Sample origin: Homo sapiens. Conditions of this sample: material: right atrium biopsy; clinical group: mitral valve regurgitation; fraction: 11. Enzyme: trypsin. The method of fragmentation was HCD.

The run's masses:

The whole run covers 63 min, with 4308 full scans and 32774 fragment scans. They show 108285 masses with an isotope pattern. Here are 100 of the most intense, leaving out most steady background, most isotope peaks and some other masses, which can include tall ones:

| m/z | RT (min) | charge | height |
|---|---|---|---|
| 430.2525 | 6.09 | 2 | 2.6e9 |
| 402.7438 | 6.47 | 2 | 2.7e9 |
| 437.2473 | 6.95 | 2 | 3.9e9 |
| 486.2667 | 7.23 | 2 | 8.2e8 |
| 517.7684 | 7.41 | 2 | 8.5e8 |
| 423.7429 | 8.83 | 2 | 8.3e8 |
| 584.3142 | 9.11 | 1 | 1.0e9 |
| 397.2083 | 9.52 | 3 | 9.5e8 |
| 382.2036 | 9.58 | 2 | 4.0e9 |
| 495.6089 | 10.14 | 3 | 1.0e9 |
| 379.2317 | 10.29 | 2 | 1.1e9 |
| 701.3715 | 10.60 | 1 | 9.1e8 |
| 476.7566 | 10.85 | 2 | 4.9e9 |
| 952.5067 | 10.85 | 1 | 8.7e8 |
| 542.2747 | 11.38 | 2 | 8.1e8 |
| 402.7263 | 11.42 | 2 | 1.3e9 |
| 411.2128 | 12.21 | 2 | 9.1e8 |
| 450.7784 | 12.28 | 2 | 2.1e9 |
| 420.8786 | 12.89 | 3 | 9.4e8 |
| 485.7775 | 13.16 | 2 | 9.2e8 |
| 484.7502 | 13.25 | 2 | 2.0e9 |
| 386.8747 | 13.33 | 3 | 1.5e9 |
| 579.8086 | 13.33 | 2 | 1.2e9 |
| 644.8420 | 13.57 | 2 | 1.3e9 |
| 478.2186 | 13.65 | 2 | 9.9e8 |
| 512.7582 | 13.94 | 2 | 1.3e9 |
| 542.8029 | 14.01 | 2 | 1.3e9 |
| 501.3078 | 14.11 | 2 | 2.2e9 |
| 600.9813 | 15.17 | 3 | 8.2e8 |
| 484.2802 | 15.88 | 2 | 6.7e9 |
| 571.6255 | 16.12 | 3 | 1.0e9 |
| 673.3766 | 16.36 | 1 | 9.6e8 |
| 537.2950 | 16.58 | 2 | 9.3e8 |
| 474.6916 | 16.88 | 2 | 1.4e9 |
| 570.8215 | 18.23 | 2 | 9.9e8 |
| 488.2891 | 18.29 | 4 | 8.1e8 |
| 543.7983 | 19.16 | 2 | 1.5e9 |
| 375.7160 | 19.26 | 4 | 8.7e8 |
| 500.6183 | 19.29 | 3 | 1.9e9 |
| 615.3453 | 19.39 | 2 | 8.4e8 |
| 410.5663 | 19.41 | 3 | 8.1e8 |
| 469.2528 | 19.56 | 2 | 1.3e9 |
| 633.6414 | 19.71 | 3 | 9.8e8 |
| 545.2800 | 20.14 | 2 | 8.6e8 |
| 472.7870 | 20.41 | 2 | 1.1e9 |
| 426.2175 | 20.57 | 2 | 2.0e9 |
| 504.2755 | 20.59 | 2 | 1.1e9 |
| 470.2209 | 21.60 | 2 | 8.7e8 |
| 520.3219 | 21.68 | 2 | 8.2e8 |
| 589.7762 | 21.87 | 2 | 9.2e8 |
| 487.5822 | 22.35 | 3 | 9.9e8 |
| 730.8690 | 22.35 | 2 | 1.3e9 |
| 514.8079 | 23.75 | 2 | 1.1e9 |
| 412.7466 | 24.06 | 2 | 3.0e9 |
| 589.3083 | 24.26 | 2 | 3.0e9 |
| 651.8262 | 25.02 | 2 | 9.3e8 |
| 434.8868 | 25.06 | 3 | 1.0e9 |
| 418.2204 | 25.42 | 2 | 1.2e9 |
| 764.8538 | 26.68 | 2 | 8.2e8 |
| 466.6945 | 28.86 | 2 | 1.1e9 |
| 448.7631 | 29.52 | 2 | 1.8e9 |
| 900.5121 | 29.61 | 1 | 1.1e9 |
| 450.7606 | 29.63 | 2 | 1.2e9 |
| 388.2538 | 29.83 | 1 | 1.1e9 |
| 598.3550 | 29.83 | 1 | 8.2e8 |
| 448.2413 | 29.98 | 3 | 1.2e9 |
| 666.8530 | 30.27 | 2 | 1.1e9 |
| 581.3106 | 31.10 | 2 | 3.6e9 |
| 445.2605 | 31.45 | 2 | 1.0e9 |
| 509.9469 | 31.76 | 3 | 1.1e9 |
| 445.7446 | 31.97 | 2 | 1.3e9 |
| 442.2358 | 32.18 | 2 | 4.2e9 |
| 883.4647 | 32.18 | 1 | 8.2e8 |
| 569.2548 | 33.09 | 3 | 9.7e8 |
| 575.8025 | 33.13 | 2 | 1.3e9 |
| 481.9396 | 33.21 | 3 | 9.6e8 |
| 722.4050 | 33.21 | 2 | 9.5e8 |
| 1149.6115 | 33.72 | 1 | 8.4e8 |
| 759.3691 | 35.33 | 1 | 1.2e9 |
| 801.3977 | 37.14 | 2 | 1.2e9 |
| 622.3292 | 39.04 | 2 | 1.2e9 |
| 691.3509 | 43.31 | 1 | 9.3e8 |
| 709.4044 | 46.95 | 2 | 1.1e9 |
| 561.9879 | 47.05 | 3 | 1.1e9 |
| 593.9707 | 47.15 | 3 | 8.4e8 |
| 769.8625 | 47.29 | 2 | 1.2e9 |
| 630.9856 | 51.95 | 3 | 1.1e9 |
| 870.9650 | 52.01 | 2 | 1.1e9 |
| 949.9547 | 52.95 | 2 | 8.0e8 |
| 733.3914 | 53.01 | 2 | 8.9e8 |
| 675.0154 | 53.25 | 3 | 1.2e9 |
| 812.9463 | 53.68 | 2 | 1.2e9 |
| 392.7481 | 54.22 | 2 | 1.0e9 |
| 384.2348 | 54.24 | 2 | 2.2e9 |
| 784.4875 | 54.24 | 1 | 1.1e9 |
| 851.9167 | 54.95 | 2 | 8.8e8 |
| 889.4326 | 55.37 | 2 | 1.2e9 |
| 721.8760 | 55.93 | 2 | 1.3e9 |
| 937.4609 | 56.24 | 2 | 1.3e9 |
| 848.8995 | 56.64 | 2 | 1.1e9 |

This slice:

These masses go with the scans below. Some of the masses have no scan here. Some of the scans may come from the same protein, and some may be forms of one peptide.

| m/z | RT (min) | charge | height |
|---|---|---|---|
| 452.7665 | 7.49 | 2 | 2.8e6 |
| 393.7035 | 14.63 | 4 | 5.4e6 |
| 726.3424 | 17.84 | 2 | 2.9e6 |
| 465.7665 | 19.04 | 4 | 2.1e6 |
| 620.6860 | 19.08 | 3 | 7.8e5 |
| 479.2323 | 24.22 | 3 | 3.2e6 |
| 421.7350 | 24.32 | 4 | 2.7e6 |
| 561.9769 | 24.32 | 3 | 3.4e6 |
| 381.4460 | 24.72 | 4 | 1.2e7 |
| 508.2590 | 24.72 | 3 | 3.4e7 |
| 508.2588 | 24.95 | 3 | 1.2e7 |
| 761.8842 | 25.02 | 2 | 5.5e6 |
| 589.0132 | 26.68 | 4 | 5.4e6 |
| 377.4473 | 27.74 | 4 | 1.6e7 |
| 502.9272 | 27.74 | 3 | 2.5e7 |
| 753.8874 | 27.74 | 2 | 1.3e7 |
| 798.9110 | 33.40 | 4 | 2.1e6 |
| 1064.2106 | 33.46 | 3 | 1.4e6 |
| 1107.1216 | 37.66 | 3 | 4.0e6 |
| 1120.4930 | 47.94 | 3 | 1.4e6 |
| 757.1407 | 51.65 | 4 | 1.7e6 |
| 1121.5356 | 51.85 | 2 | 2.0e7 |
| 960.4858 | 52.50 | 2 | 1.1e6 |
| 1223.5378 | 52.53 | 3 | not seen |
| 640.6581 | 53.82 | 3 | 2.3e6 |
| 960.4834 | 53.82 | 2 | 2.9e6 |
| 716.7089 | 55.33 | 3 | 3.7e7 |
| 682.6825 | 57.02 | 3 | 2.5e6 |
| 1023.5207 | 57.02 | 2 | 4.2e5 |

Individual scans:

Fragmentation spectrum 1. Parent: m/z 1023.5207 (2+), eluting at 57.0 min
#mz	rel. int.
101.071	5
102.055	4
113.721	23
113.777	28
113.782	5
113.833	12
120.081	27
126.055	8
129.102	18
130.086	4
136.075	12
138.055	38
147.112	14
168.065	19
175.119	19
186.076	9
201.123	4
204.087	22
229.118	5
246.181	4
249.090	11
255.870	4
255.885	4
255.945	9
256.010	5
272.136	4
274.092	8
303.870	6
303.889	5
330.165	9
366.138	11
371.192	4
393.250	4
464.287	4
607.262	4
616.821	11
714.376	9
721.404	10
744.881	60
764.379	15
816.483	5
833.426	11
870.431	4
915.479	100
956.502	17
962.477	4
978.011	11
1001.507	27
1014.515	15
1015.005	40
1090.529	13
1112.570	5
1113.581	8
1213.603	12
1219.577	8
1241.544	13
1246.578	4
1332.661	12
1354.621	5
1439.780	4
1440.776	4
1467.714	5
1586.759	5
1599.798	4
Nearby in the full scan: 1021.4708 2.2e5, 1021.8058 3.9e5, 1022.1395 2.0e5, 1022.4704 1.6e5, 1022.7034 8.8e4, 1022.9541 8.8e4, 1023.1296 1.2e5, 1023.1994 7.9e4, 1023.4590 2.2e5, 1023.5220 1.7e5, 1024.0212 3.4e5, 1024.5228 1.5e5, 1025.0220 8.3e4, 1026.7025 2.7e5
Assignment: TDIIDRLEQELLC(+57.02)ASNR
Estimated confidence: high, 99%
From: A-kinase anchor protein 9 (AKAP9, Q99996)
Annotation:
mz,ion
101.071,immonium Q
102.055,immonium E
175.119,y1
201.123,int DI-CO
229.118,int DI
272.136,y2-NH3
330.165,b3
371.192,int LEQ
607.262,y5
714.376,b6
744.881,y12++
833.426,y7
870.431,b15-H2O++
915.479,y15++
956.502,b8
962.477,y8
1014.515,precursor-H2O++
1015.005,precursor-NH3++
1090.529,y9
1213.603,b10
1219.577,y10
1332.661,y11
1439.780,b12
1440.776,b12 isotope
1586.759,y13-NH3
1599.798,b13

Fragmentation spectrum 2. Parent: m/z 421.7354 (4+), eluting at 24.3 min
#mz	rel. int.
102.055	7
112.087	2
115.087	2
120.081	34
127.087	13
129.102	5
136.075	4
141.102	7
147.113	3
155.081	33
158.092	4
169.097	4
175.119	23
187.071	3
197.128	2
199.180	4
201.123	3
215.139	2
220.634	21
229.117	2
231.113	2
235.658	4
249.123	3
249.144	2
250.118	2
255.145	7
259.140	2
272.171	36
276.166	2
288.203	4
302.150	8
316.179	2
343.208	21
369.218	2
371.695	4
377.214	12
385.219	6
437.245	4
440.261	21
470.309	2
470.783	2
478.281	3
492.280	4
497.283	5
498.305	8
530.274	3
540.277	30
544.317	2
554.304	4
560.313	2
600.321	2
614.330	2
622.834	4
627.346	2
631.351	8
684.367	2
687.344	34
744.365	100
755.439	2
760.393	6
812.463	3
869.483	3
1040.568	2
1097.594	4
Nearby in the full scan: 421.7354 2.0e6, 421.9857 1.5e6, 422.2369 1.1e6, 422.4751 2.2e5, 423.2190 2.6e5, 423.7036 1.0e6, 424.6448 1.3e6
Assignment: LIRDKEVEFGGPAPR
Estimated confidence: high, 99%
From: YLP motif-containing protein 1 (YLPM1, P49750)
Annotation:
mz,ion
102.055,immonium E
112.087,immonium R-NH3
120.081,immonium F
158.092,y1-NH3
175.119,y1
199.180,a2
220.634,y4++
249.144,y5++
255.145,y2-NH3
272.171,y2
343.208,y3
369.218,b6-H2O++
385.219,int IRD
440.261,y4
470.309,a4
492.280,b8++
497.283,y5
498.305,b4
554.304,y6
622.834,b11++
755.439,b6

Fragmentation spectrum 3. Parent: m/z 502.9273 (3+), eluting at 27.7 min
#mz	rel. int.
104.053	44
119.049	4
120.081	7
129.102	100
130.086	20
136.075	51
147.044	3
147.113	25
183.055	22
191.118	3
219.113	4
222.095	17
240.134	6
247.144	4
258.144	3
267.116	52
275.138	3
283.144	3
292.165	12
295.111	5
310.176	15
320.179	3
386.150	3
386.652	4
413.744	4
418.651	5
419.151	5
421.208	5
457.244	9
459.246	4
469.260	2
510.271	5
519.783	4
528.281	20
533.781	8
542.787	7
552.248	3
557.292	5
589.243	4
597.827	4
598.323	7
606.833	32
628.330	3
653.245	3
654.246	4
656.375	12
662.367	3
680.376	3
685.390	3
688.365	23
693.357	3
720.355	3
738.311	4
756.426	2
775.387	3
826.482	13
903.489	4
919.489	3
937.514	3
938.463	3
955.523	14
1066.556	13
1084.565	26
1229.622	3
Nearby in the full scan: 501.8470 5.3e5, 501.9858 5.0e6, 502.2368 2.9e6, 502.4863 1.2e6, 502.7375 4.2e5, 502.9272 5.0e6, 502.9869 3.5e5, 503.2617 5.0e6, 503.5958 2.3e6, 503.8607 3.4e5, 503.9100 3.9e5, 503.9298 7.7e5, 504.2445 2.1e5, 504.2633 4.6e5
Assignment: MYKEEGLKAFYK
Estimated confidence: high, 99%
From: Solute carrier family 25 member 3 (SLC25A3, Q00325)
Annotation:
mz,ion
104.053,immonium M
120.081,immonium F
129.102,y1-H2O
130.086,y1-NH3
136.075,immonium Y
147.113,y1
191.118,int AF-CO
219.113,int AF
240.134,int KE-H2O
258.144,int KE
267.116,a2
292.165,y2-H2O
295.111,b2
310.176,y2
320.179,y5-NH3++
413.744,y7++
421.208,int YKE
457.244,y3
459.246,y11+++
469.260,y8-H2O++
510.271,y4-H2O
528.281,y4
533.781,y9-H2O++
542.787,y9++
552.248,b4
597.827,y10-H2O++
598.323,y10-NH3++
606.833,y10++
656.375,y5
688.365,y11++
738.311,b6
826.482,y7
937.514,y8-H2O
955.523,y8
1066.556,y9-H2O
1084.565,y9

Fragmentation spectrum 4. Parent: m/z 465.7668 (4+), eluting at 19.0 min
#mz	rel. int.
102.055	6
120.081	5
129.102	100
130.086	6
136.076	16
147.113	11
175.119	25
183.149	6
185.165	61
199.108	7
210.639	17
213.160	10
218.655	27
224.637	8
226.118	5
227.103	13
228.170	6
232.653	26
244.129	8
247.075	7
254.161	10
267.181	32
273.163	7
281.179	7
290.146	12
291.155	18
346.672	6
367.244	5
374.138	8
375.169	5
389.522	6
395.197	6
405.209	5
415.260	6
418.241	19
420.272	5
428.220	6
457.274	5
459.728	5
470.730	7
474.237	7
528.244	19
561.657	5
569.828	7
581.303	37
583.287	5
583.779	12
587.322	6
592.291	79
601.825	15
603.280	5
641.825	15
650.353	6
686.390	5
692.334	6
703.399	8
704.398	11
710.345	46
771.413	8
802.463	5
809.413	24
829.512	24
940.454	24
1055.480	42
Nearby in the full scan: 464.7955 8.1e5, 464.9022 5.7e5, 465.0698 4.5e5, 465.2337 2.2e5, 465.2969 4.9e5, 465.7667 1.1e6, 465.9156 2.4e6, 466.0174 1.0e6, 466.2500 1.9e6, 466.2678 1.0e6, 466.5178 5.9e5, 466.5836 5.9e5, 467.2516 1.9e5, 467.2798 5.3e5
Assignment: LPRPPPPEM(+15.99)PESLKKK
Estimated confidence: fairly high, 90%
From: Solute carrier family 25 member 3 (SLC25A3, Q00325)
Annotation:
mz,ion
102.055,immonium E
129.102,y1-H2O
130.086,y1-NH3
147.113,y1
175.119,b3-H2O++
183.149,a2
232.653,b4++
281.179,b5++
367.244,b3
415.260,y7++
569.828,y10-CH4SO++
601.825,y10++
650.353,y11++
829.512,y7
Probably co-isolated: LVKDMVEYKDR, 3+, precursor 465.92. Ions: b2 213.160, y2 290.146, y3 418.241, y4 581.303, b5 587.322, b6 686.390, y5 710.345, y6 809.413, y7 940.454, y8 1055.480

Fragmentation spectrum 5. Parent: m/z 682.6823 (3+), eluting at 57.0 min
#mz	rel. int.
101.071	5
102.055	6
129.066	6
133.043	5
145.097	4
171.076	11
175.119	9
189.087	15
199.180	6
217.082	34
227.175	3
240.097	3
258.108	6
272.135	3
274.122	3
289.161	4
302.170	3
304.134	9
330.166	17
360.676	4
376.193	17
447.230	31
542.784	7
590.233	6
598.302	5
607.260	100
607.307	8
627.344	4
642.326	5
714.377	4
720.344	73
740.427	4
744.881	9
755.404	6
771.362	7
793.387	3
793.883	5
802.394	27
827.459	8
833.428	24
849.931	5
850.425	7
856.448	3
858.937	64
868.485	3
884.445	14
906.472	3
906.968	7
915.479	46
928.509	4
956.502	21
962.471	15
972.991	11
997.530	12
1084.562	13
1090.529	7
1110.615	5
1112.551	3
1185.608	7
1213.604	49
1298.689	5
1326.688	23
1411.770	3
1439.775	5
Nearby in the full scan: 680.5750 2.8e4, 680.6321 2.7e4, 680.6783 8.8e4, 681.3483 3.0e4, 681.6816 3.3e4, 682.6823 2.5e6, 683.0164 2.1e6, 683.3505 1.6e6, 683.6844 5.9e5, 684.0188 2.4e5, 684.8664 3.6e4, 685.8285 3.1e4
The same neutral mass as scan 1, in a different charge state and at about the same time. Recurring here: scan 1's b12, y1, y5, y7, y8, y9, y12++ and y15++.
Assignment: TDIIDRLEQELLC(+57.02)ASNR
Estimated confidence: high, 99%
From: A-kinase anchor protein 9 (AKAP9, Q99996)
Annotation:
mz,ion
101.071,immonium Q
102.055,immonium E
133.043,immonium C(cam)
175.119,y1
189.087,a2
199.180,int II-CO
217.082,b2
227.175,int II
240.097,int EQ-H2O
258.108,int EQ
272.135,y2-NH3
274.122,int LC(+57.02)
289.161,y2
302.170,a3
304.134,y5++
330.166,b3
360.676,y6++
376.193,y3
447.230,y4
542.784,b9++
590.233,y5-NH3
598.302,b10-H2O++
607.260,y5
607.307,b10++
714.377,b6
720.344,y6
744.881,y12++
793.387,y13-H2O++
793.883,y13-NH3++
802.394,y13++
827.459,b7
833.428,y7
849.931,y14-H2O++
850.425,y14-NH3++
858.937,y14++
906.472,y15-H2O++
906.968,y15-NH3++
915.479,y15++
928.509,a8
956.502,b8
962.471,y8
972.991,y16++
1084.562,b9
1090.529,y9
1185.608,a10
1213.604,b10
1298.689,a11
1326.688,b11
1411.770,a12
1439.775,b12

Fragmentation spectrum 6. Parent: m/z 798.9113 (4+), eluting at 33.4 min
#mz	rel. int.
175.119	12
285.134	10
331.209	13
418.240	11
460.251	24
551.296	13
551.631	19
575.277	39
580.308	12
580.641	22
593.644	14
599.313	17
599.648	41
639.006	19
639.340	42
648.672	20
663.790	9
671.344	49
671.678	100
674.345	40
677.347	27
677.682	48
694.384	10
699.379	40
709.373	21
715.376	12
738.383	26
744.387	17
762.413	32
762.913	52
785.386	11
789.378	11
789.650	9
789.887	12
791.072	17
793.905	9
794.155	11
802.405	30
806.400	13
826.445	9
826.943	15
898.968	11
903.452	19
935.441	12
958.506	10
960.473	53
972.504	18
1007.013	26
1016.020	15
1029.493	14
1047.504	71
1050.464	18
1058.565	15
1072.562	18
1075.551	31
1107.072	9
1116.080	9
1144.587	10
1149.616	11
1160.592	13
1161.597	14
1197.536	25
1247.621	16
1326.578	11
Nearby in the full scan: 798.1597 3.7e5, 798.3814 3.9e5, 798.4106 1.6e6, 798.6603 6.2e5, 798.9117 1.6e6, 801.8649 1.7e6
Assignment: GSPTRPNPPVRN(+0.98)LHQSGFSLSGTQVDEGVR as its M+2 isotope
Estimated confidence: low, 45%
Could also be: GSPTRPN(+0.98)PPVRNLHQSGFSLSGTQVDEGVR as its M+2 isotope [very low, 35%]; GSPTRPNPPVRNLHQ(+0.98)SGFSLSGTQVDEGVR as its M+2 isotope [very low, 10%]
From: Dihydropyrimidinase-related protein 3 (DPYSL3, Q14195)
Annotation, assuming the first:
mz,ion
175.119,y1
331.209,y3
460.251,y4
551.631,b15+++
575.277,y5
580.641,b16+++
599.648,b17+++
648.672,b18+++
674.345,y6
677.682,b19+++
694.384,b13++
715.376,b20+++
744.387,b21+++
762.913,b14++
785.386,y7-NH3
793.905,precursor-H2O++++
794.155,precursor-NH3++++
802.405,y7
826.943,b15++
898.968,b17++
903.452,y8
960.473,y9
972.504,b18++
1007.013,b19-H2O++
1016.020,b19++
1029.493,y10-H2O
1047.504,y10
1072.562,b20++
1107.072,b21-H2O++
1116.080,b21++
1144.587,b22++
1160.592,y11
1161.597,y11 isotope
1247.621,y12

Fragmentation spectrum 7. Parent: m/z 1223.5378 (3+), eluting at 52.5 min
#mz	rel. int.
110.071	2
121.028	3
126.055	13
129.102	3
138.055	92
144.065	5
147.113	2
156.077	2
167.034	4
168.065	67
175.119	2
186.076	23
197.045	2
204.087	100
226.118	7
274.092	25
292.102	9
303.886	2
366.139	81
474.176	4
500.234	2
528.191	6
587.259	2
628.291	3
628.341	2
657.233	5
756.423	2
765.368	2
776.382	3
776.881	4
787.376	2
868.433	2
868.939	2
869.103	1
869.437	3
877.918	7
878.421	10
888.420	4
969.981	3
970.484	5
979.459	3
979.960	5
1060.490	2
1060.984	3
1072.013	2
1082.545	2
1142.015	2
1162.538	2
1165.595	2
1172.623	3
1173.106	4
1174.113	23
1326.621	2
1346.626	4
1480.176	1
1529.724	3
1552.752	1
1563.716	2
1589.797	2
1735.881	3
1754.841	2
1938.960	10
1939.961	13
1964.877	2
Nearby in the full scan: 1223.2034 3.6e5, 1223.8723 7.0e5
Assignment: ALPQPQNVTSLLGC(+57.02)TH, glycosylated (about 1931 Da of glycan, composition uncertain), taking the precursor as the M+2 isotope peak
Estimated confidence: fairly high, 90%
From: Hemopexin (HPX, P02790)
Annotation:
mz,ion
110.071,immonium H
138.055,oxonium HexNAc fragment
144.065,oxonium HexNAc fragment
156.077,y1
168.065,oxonium HexNAc-2H2O
186.076,oxonium HexNAc-H2O
204.087,oxonium HexNAc
226.118,int PQ
366.139,oxonium HexHexNAc
474.176,y4
528.191,oxonium Hex2HexNAc
587.259,y5
776.382,y14++
776.881,y14++ isotope
787.376,y7
888.420,y8
969.981,Y1++
970.484,Y1++ isotope
1735.881,Y0
1938.960,Y1
1939.961,Y1 isotope

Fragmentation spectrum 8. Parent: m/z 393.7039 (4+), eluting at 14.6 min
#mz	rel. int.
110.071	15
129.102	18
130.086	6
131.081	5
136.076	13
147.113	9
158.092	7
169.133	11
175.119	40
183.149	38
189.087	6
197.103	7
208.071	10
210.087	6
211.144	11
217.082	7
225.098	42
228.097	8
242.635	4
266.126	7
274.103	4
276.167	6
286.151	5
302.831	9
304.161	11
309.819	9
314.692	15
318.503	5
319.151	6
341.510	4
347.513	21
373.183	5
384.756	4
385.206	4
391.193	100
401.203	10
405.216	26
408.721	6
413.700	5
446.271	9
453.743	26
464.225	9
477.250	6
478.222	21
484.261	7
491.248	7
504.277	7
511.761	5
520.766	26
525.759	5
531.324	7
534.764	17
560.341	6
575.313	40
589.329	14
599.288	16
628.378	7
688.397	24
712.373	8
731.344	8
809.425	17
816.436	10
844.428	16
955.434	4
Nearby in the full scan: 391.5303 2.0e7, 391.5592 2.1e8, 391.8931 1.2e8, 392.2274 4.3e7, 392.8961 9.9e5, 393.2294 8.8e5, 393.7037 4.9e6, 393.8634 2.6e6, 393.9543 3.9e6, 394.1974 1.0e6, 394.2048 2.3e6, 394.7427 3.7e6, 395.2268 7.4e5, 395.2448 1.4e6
Assignment: SHKW(+15.99)DRELISER
Estimated confidence: medium, 70%
Could also be: anything else [very low, 30%]
From: Hemopexin (HPX, P02790), if the peptide is right
Annotation:
mz,ion
110.071,immonium H
158.092,y1-NH3
175.119,y1
197.103,a2
225.098,b2
286.151,y2-H2O
304.161,y2
319.151,b7+++
373.183,y3-H2O
391.193,y3
413.700,b6++
478.222,b7++
504.277,y4
525.759,b8-H2O++
534.764,b8++
955.434,b7

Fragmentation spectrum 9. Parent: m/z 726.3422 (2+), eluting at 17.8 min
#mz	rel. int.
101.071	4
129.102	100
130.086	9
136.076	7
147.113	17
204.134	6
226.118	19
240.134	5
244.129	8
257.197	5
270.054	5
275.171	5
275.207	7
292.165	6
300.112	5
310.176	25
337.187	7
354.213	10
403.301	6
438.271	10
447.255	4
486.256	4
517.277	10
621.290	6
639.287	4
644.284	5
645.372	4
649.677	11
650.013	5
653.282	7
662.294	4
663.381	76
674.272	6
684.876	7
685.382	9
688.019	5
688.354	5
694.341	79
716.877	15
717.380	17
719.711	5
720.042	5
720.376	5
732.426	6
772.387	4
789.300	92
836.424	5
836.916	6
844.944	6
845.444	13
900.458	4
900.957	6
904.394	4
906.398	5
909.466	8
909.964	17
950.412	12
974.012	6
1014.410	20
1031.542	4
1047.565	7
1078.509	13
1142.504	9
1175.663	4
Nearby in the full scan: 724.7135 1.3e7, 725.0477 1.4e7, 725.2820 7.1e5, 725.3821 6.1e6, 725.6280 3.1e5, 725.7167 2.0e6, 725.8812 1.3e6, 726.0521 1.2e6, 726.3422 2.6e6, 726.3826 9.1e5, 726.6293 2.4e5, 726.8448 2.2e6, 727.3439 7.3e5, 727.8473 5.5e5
Assignment: C(+39.99)RM(+15.99)QVDPQKYK
Estimated confidence: medium, 75%
Could also be: anything else [very low, 25%]
From: Solute carrier family 25 member 3 (SLC25A3, Q00325), if the peptide is right
Annotation:
mz,ion
101.071,immonium Q
129.102,y1-H2O
130.086,y1-NH3
136.076,immonium Y
147.113,y1
292.165,y2-H2O
300.112,b2
310.176,y2
354.213,int PQK
438.271,y3
517.277,int PQKY
644.284,b10-H2O++
653.282,b10++
663.381,y5
674.272,b5
694.341,precursor-CH4SO++
789.300,b6
950.412,b8-CH4SO
1014.410,b8
1078.509,b9-CH4SO
1142.504,b9

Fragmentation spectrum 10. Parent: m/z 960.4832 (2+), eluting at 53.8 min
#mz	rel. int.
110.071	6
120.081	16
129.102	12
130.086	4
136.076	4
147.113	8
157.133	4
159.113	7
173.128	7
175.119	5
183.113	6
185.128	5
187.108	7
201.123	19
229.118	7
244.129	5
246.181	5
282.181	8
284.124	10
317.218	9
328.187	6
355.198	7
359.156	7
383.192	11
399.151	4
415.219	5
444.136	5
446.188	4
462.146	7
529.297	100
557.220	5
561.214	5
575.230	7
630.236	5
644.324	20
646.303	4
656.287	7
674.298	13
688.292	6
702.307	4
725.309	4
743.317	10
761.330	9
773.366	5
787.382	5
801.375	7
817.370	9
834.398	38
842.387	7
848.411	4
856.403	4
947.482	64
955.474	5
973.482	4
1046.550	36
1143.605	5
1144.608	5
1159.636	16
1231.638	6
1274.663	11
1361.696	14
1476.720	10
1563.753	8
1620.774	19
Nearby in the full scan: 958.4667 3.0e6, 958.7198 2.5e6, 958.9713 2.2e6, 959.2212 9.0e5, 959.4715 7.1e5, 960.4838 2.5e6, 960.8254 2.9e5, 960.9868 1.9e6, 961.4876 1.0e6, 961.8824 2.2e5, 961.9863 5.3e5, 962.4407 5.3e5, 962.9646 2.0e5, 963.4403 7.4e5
Assignment: ISVGSDSDLVIW(+3.99)DPDAVK
Estimated confidence: fairly high, 90%
From: Dihydropyrimidinase-related protein 3 (DPYSL3, Q14195)
Annotation:
mz,ion
129.102,y1-H2O
130.086,y1-NH3
147.113,y1
159.113,int SV-CO
173.128,a2
183.113,b2-H2O
187.108,int SV
201.123,b2
229.118,int DL
244.129,int SVG
246.181,y2
282.181,b3-H2O
284.124,int PDA
317.218,y3
328.187,int DLV
359.156,int VGSD
383.192,int PDAV
399.151,int DPDA
415.219,y4-NH3
529.297,y5
644.324,y6
646.303,b7
743.317,b8-H2O
761.330,b8
817.370,y7-NH3
834.398,y7
856.403,b9-H2O
947.482,y8
955.474,b10-H2O
973.482,b10
1046.550,y9
1159.636,y10
1274.663,y11
1361.696,y12
1476.720,y13
1563.753,y14
1620.774,y15

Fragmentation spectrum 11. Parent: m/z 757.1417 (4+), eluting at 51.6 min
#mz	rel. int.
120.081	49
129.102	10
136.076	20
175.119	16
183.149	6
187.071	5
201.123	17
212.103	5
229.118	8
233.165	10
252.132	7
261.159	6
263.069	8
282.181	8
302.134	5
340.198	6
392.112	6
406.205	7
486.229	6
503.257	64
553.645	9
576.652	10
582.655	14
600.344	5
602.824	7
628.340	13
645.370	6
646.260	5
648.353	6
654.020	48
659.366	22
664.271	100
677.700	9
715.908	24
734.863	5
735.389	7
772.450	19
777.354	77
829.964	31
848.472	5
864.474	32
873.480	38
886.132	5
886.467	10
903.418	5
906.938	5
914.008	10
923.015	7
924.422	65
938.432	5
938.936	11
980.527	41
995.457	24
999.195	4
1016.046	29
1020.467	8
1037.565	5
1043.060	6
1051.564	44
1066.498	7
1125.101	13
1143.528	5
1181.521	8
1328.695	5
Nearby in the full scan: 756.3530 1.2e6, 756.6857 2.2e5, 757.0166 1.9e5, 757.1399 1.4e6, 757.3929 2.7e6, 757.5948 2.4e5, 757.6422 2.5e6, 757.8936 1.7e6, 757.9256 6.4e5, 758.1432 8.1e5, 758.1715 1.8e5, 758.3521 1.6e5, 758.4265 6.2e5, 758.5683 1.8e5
Assignment: none found

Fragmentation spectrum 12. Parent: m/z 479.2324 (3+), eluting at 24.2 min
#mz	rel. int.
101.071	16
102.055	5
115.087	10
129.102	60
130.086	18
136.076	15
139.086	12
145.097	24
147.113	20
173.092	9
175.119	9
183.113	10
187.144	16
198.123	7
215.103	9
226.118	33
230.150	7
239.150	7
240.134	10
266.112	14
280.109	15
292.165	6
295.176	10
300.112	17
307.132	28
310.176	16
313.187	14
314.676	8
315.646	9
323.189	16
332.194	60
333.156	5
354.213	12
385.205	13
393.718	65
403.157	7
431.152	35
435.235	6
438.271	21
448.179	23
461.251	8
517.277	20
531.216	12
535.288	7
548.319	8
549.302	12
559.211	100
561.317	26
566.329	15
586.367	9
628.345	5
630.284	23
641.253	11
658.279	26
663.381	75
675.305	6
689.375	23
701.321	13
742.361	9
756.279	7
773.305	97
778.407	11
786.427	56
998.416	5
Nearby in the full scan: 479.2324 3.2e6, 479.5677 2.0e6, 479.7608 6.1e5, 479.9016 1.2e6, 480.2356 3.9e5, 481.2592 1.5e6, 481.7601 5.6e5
Assignment: C(+39.99)RMQVDPQKYK
Estimated confidence: medium, 75%
Could also be: anything else [very low, 25%]
From: Solute carrier family 25 member 3 (SLC25A3, Q00325), if the peptide is right
Annotation:
mz,ion
101.071,immonium Q
129.102,y1-H2O
130.086,y1-NH3
136.076,immonium Y
147.113,y1
198.123,int PQ-CO
215.103,int VD
226.118,int PQ
280.109,b4++
292.165,y2-H2O
300.112,b2
310.176,y2
332.194,y5++
354.213,int PQK
403.157,a3
431.152,b3
438.271,y3
517.277,int PQKY
531.216,a4
548.319,y4-H2O
549.302,y4-NH3
559.211,b4
566.329,y4
630.284,a5
641.253,b5-NH3
658.279,b5
663.381,y5
756.279,b6-NH3
773.305,b6
778.407,y6
998.416,b8

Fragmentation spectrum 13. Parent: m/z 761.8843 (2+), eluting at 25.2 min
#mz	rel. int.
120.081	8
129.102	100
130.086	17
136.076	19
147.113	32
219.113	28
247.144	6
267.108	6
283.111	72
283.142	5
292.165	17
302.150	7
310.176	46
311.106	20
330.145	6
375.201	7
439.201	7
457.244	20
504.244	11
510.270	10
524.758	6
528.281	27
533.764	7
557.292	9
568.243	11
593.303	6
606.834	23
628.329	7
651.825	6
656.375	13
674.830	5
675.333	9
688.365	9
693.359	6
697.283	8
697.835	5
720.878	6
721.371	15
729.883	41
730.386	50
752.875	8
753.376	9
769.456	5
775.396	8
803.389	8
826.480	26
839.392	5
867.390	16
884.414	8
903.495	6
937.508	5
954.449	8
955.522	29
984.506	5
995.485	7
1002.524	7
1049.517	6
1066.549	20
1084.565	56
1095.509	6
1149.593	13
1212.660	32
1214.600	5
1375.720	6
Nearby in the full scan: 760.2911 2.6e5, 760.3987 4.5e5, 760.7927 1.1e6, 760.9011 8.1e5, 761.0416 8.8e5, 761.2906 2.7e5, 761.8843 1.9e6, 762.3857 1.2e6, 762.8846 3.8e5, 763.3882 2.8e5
Compared with scan 3, this peptide measures about 15.99 Da heavier. Recurring here: that scan's y3, y4, y5, y7, y8, y9, y10++ and y11++. Moved by the same mass: scan 3's b2 to 311.106, b4 to 568.243.
Assignment: M(+15.99)YKEEGLKAFYK
Estimated confidence: high, 99%
From: Solute carrier family 25 member 3 (SLC25A3, Q00325)
Annotation:
mz,ion
120.081,immonium F
129.102,y1-H2O
130.086,y1-NH3
136.076,immonium Y
147.113,y1
219.113,int AF
283.111,a2
292.165,y2-H2O
310.176,y2
311.106,b2
375.201,b3-CH4SO
439.201,b3
457.244,y3
504.244,b4-CH4SO
510.270,y4-H2O
524.758,b9-H2O++
528.281,y4
533.764,b9++
568.243,b4
606.834,y10++
656.375,y5
688.365,y11++
697.283,b5
729.883,precursor-CH4SO++
730.386,precursor-CH4SO++ isotope
752.875,precursor-H2O++
753.376,precursor-NH3++
769.456,y6
803.389,b7-CH4SO
826.480,y7
839.392,a7
867.390,b7
937.508,y8-H2O
955.522,y8
995.485,b8
1002.524,b9-CH4SO
1066.549,y9-H2O
1084.565,y9
1149.593,b10-CH4SO
1212.660,y10
1375.720,y11

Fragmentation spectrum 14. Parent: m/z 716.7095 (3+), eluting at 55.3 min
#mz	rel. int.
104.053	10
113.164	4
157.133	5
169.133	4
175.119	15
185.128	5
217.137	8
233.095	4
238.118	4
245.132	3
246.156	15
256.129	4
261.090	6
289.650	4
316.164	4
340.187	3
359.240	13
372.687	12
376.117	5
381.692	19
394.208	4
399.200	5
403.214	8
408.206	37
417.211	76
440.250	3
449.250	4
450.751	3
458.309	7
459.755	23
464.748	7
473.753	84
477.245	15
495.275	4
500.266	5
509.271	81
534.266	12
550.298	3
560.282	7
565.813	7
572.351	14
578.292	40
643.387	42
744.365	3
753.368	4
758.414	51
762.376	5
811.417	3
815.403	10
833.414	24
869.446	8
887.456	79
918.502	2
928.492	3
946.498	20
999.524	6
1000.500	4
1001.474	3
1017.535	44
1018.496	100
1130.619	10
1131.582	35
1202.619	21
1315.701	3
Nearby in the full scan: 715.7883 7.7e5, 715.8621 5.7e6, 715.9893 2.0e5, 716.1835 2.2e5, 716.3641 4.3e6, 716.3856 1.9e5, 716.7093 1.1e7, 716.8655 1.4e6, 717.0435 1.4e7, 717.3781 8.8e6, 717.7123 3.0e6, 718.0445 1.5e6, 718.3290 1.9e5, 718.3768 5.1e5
Assignment: none found

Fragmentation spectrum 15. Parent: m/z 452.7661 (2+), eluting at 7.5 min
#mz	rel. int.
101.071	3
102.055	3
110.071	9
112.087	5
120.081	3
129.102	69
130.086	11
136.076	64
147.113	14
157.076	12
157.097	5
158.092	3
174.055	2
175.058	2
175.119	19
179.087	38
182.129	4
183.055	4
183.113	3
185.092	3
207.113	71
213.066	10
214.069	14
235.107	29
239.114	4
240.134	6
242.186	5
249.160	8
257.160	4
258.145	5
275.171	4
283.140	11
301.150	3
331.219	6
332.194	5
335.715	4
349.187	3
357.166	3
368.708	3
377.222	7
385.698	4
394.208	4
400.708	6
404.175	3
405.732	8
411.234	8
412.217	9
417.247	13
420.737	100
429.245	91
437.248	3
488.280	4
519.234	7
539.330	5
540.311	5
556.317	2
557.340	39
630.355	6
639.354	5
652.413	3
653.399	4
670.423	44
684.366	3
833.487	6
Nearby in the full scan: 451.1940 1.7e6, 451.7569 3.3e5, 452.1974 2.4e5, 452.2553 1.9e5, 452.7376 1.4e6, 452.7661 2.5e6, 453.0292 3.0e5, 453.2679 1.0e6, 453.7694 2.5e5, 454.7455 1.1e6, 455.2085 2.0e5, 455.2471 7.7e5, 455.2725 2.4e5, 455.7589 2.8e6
Assignment: AYIKPGQK
Estimated confidence: high, 99%
From: ATP-binding cassette sub-family C member 9 (ABCC9, O60706)
Annotation:
mz,ion
101.071,immonium Q
129.102,y1-H2O
130.086,y1-NH3
136.076,immonium Y
147.113,y1
207.113,a2
235.107,b2
242.186,int IK
257.160,y2-H2O
258.145,y2-NH3
275.171,y2
283.140,int PGQ
332.194,y3
335.715,y6++
411.234,y4-H2O
412.217,y4-NH3
417.247,y7++
429.245,y4
540.311,y5-NH3
556.317,b5-NH3
557.340,y5
630.355,b6
653.399,y6-NH3
670.423,y6
833.487,y7

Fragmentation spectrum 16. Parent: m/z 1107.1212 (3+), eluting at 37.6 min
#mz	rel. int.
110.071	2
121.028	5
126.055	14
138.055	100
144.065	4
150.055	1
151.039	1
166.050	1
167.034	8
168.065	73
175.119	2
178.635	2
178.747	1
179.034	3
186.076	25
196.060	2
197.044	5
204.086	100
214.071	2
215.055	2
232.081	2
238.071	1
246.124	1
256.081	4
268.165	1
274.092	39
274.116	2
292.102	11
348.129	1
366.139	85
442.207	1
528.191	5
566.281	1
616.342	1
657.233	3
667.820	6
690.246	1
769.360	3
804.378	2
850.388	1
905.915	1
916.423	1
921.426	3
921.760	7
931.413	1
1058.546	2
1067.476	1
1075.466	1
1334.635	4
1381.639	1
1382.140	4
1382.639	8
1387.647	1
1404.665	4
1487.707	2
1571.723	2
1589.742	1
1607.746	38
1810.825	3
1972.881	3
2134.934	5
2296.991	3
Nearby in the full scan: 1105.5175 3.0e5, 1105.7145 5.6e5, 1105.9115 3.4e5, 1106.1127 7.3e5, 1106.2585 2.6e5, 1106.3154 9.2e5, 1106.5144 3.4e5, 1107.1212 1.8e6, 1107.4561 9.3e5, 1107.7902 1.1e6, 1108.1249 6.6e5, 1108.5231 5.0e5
Assignment: SWPAVGN(+1913.68)C(+57.02)SSALR as its M+1 isotope
Estimated confidence: fairly high, 90%
From: Hemopexin (HPX, P02790)
Annotation:
mz,ion
138.055,oxonium HexNAc fragment
144.065,oxonium HexNAc fragment
168.065,oxonium HexNAc-2H2O
175.119,y1
186.076,oxonium HexNAc-H2O
204.086,oxonium HexNAc
246.124,a2
268.165,int PAV
274.092,oxonium NeuAc-H2O
274.116,b2
292.102,oxonium NeuAc
366.139,oxonium HexHexNAc
442.207,b4
528.191,oxonium Hex2HexNAc
566.281,y11++
657.233,oxonium HexHexNAcNeuAc
804.378,Y1++
905.915,Y2++
1404.665,Y0
1607.746,Y1
1810.825,Y2
1972.881,Y3
2134.934,Y4
2296.991,Y5

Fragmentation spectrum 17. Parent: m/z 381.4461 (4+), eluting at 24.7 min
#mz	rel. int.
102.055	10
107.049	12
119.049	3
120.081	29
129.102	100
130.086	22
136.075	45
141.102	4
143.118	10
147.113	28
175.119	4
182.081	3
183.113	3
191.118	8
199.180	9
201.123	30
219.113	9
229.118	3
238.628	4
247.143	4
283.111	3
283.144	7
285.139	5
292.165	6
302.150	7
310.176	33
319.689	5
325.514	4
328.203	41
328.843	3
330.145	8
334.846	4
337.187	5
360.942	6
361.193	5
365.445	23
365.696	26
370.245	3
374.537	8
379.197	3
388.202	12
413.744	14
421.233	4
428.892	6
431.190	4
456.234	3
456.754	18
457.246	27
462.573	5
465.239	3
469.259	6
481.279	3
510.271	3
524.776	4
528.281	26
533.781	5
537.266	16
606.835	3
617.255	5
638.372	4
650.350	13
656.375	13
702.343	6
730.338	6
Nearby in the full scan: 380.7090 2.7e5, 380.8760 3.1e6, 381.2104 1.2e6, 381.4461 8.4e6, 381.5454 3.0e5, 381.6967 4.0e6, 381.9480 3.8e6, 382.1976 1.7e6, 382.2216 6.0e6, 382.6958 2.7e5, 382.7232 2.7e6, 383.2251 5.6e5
The same neutral mass as scan 13, in a different charge state. Shared peaks include scan 13's y1, y2, y3, y4, y5 and y10++.
Assignment: M(+15.99)YKEEGLKAFYK
Estimated confidence: high, 99%
From: Solute carrier family 25 member 3 (SLC25A3, Q00325)
Annotation:
mz,ion
102.055,immonium E
120.081,immonium F
129.102,y1-H2O
130.086,y1-NH3
136.075,immonium Y
147.113,y1
283.111,a2
292.165,y2-H2O
310.176,y2
365.445,precursor-CH4SO++++
365.696,precursor-CH4SO++++ isotope
370.245,int GLKA
413.744,y7++
457.246,y3
469.259,y8-H2O++
510.271,y4-H2O
528.281,y4
533.781,y9-H2O++
606.835,y10++
656.375,y5

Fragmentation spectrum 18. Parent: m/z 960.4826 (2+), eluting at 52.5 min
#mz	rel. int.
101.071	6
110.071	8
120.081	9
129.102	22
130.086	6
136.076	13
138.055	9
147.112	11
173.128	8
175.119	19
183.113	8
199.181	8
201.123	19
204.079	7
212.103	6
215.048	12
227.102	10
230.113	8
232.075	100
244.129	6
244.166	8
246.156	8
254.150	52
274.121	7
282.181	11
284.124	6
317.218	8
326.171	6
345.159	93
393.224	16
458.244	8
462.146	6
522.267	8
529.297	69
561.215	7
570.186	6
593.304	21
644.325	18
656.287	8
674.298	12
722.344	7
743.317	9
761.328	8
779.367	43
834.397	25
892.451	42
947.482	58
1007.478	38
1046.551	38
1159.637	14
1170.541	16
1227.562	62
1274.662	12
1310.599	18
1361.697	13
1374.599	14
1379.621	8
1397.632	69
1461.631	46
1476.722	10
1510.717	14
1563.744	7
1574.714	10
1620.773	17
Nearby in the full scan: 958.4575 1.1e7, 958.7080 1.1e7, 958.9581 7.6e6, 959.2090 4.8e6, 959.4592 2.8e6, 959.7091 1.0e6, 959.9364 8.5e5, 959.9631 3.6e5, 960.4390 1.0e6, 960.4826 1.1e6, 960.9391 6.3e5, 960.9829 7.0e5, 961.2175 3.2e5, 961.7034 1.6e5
Same precursor as scan 10. Recurring here: that scan's y8, y9, y10, y11, y12, y13, y14 and y15.
Assignment: ISVGSDSDLVIW(+3.99)DPDAVK
Estimated confidence: fairly high, 90%
From: Dihydropyrimidinase-related protein 3 (DPYSL3, Q14195)
Annotation:
mz,ion
129.102,y1-H2O
130.086,y1-NH3
147.112,y1
173.128,a2
183.113,b2-H2O
201.123,b2
244.129,int SVG
282.181,b3-H2O
284.124,int PDA
317.218,y3
529.297,y5
644.325,y6
743.317,b8-H2O
761.328,b8
834.397,y7
947.482,y8
1046.551,y9
1159.637,y10
1274.662,y11
1361.697,y12
1476.722,y13
1563.744,y14
1620.773,y15

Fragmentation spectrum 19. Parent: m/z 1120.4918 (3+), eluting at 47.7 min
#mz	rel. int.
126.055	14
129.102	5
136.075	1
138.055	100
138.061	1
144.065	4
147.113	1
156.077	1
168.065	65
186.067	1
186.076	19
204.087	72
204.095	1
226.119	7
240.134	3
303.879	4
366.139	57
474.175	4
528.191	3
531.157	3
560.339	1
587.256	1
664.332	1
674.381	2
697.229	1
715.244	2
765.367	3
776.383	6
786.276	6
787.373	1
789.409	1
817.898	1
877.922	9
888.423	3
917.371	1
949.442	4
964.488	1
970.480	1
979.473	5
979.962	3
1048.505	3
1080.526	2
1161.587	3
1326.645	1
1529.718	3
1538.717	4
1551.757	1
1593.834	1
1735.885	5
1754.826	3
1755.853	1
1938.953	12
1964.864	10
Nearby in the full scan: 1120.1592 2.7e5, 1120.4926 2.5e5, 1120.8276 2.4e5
Assignment: ALPQPQN(+1622.58)VTSLLGC(+57.02)TH as its M+1 isotope
Estimated confidence: fairly high, 90%
From: Hemopexin (HPX, P02790)
Annotation:
mz,ion
138.055,oxonium HexNAc fragment
144.065,oxonium HexNAc fragment
156.077,y1
168.065,oxonium HexNAc-2H2O
186.076,oxonium HexNAc-H2O
204.087,oxonium HexNAc
226.119,int PQ
366.139,oxonium HexHexNAc
474.175,y4
528.191,oxonium Hex2HexNAc
587.256,y5
776.383,y14++
787.373,y7
888.423,y8
1326.645,y12
1551.757,y14
1735.885,Y0
1938.953,Y1

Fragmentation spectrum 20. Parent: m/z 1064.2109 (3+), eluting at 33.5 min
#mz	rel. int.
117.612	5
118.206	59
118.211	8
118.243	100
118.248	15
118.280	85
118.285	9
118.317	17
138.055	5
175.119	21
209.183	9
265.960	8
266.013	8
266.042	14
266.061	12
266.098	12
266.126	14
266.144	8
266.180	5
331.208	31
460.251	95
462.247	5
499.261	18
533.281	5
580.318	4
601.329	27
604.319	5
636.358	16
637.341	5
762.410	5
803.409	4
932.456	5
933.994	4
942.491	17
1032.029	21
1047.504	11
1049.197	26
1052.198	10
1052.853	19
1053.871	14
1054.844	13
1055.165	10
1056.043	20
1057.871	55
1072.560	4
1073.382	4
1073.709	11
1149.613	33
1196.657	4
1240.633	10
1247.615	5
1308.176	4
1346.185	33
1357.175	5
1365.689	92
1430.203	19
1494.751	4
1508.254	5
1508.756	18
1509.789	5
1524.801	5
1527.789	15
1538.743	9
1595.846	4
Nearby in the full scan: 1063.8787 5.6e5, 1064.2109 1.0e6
Assignment: GSPTRPNPPVRNLHQSGFSLSGTQVDEGVR as its M+1 isotope
Estimated confidence: fairly high, 90%
From: Dihydropyrimidinase-related protein 3 (DPYSL3, Q14195)
Annotation:
mz,ion
175.119,y1
331.208,y3
460.251,y4
499.261,b5
580.318,b11++
637.341,b12++
762.410,b14++
1047.504,y10
1057.871,precursor-H2O+++
1240.633,y23++
1247.615,y12
1308.176,b25++
1346.185,y25++
1357.175,b26-NH3++
1365.689,b26++
1430.203,b27++
1508.254,b29++
1508.756,b29++ isotope
1538.743,y15

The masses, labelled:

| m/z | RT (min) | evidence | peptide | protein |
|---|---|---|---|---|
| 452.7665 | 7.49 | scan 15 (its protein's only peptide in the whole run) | AYIKPGQK | ABCC9 (rests on one peptide) |
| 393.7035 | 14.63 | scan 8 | SHKW(+15.99)DRELISER (uncertain) | HPX, if the peptide is right |
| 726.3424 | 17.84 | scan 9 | C(+39.99)RM(+15.99)QVDPQKYK (uncertain) | SLC25A3, if the peptide is right |
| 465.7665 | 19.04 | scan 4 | LPRPPPPEM(+15.99)PESLKKK | SLC25A3 |
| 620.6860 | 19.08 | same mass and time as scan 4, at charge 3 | LPRPPPPEM(+15.99)PESLKKK | SLC25A3 |
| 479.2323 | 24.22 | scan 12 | C(+39.99)RMQVDPQKYK (uncertain) | SLC25A3, if the peptide is right |
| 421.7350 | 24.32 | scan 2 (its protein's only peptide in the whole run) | LIRDKEVEFGGPAPR | YLPM1 (rests on one peptide) |
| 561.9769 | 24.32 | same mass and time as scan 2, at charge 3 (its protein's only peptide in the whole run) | LIRDKEVEFGGPAPR | YLPM1 (rests on one peptide) |
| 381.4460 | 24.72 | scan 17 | M(+15.99)YKEEGLKAFYK | SLC25A3 |
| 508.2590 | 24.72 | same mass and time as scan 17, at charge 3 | M(+15.99)YKEEGLKAFYK | SLC25A3 |
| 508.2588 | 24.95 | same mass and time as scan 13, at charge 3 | M(+15.99)YKEEGLKAFYK | SLC25A3 |
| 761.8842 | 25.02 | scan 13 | M(+15.99)YKEEGLKAFYK | SLC25A3 |
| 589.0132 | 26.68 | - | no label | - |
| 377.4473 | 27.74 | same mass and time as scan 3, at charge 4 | MYKEEGLKAFYK | SLC25A3 |
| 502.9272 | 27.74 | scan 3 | MYKEEGLKAFYK | SLC25A3 |
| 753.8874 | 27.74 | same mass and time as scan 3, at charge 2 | MYKEEGLKAFYK | SLC25A3 |
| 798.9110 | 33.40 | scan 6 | GSPTRPNPPVRN(+0.98)LHQSGFSLSGTQVDEGVR as its M+2 isotope (uncertain) | DPYSL3 |
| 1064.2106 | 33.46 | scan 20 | GSPTRPNPPVRNLHQSGFSLSGTQVDEGVR as its M+1 isotope | DPYSL3 |
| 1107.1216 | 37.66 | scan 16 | SWPAVGN(+1913.68)C(+57.02)SSALR as its M+1 isotope | HPX |
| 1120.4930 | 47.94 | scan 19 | ALPQPQN(+1622.58)VTSLLGC(+57.02)TH as its M+1 isotope | HPX |
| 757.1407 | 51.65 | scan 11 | no label | - |
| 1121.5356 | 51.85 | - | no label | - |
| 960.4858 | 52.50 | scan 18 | ISVGSDSDLVIW(+3.99)DPDAVK | DPYSL3 |
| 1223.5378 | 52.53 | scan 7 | ALPQPQNVTSLLGC(+57.02)TH, glycosylated (about 1931 Da of glycan, composition uncertain), taking the precursor as the M+2 isotope peak | HPX |
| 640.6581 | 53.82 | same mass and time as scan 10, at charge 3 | ISVGSDSDLVIW(+3.99)DPDAVK | DPYSL3 |
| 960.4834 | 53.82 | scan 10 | ISVGSDSDLVIW(+3.99)DPDAVK | DPYSL3 |
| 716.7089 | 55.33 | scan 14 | no label | - |
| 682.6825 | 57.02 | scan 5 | TDIIDRLEQELLC(+57.02)ASNR | AKAP9 |
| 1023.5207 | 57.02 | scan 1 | TDIIDRLEQELLC(+57.02)ASNR | AKAP9 |

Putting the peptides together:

- Scans 3, 4, 13 and 17: 2 peptides of Solute carrier family 25 member 3 (SLC25A3, Q00325). These scans cover residues 207-218 and 342-357 of its 362 residues. Scans 9 and 12 may belong here too.
- Scans 6, 10, 18 and 20: 2 peptides of Dihydropyrimidinase-related protein 3 (DPYSL3, Q14195). These scans cover residues 401-418 and 521-550 of its 570 residues.
- Scans 7, 16 and 19: 2 peptides of Hemopexin (HPX, P02790). These scans cover residues 181-193 and 447-462 of its 462 residues. Scan 8 may belong here too.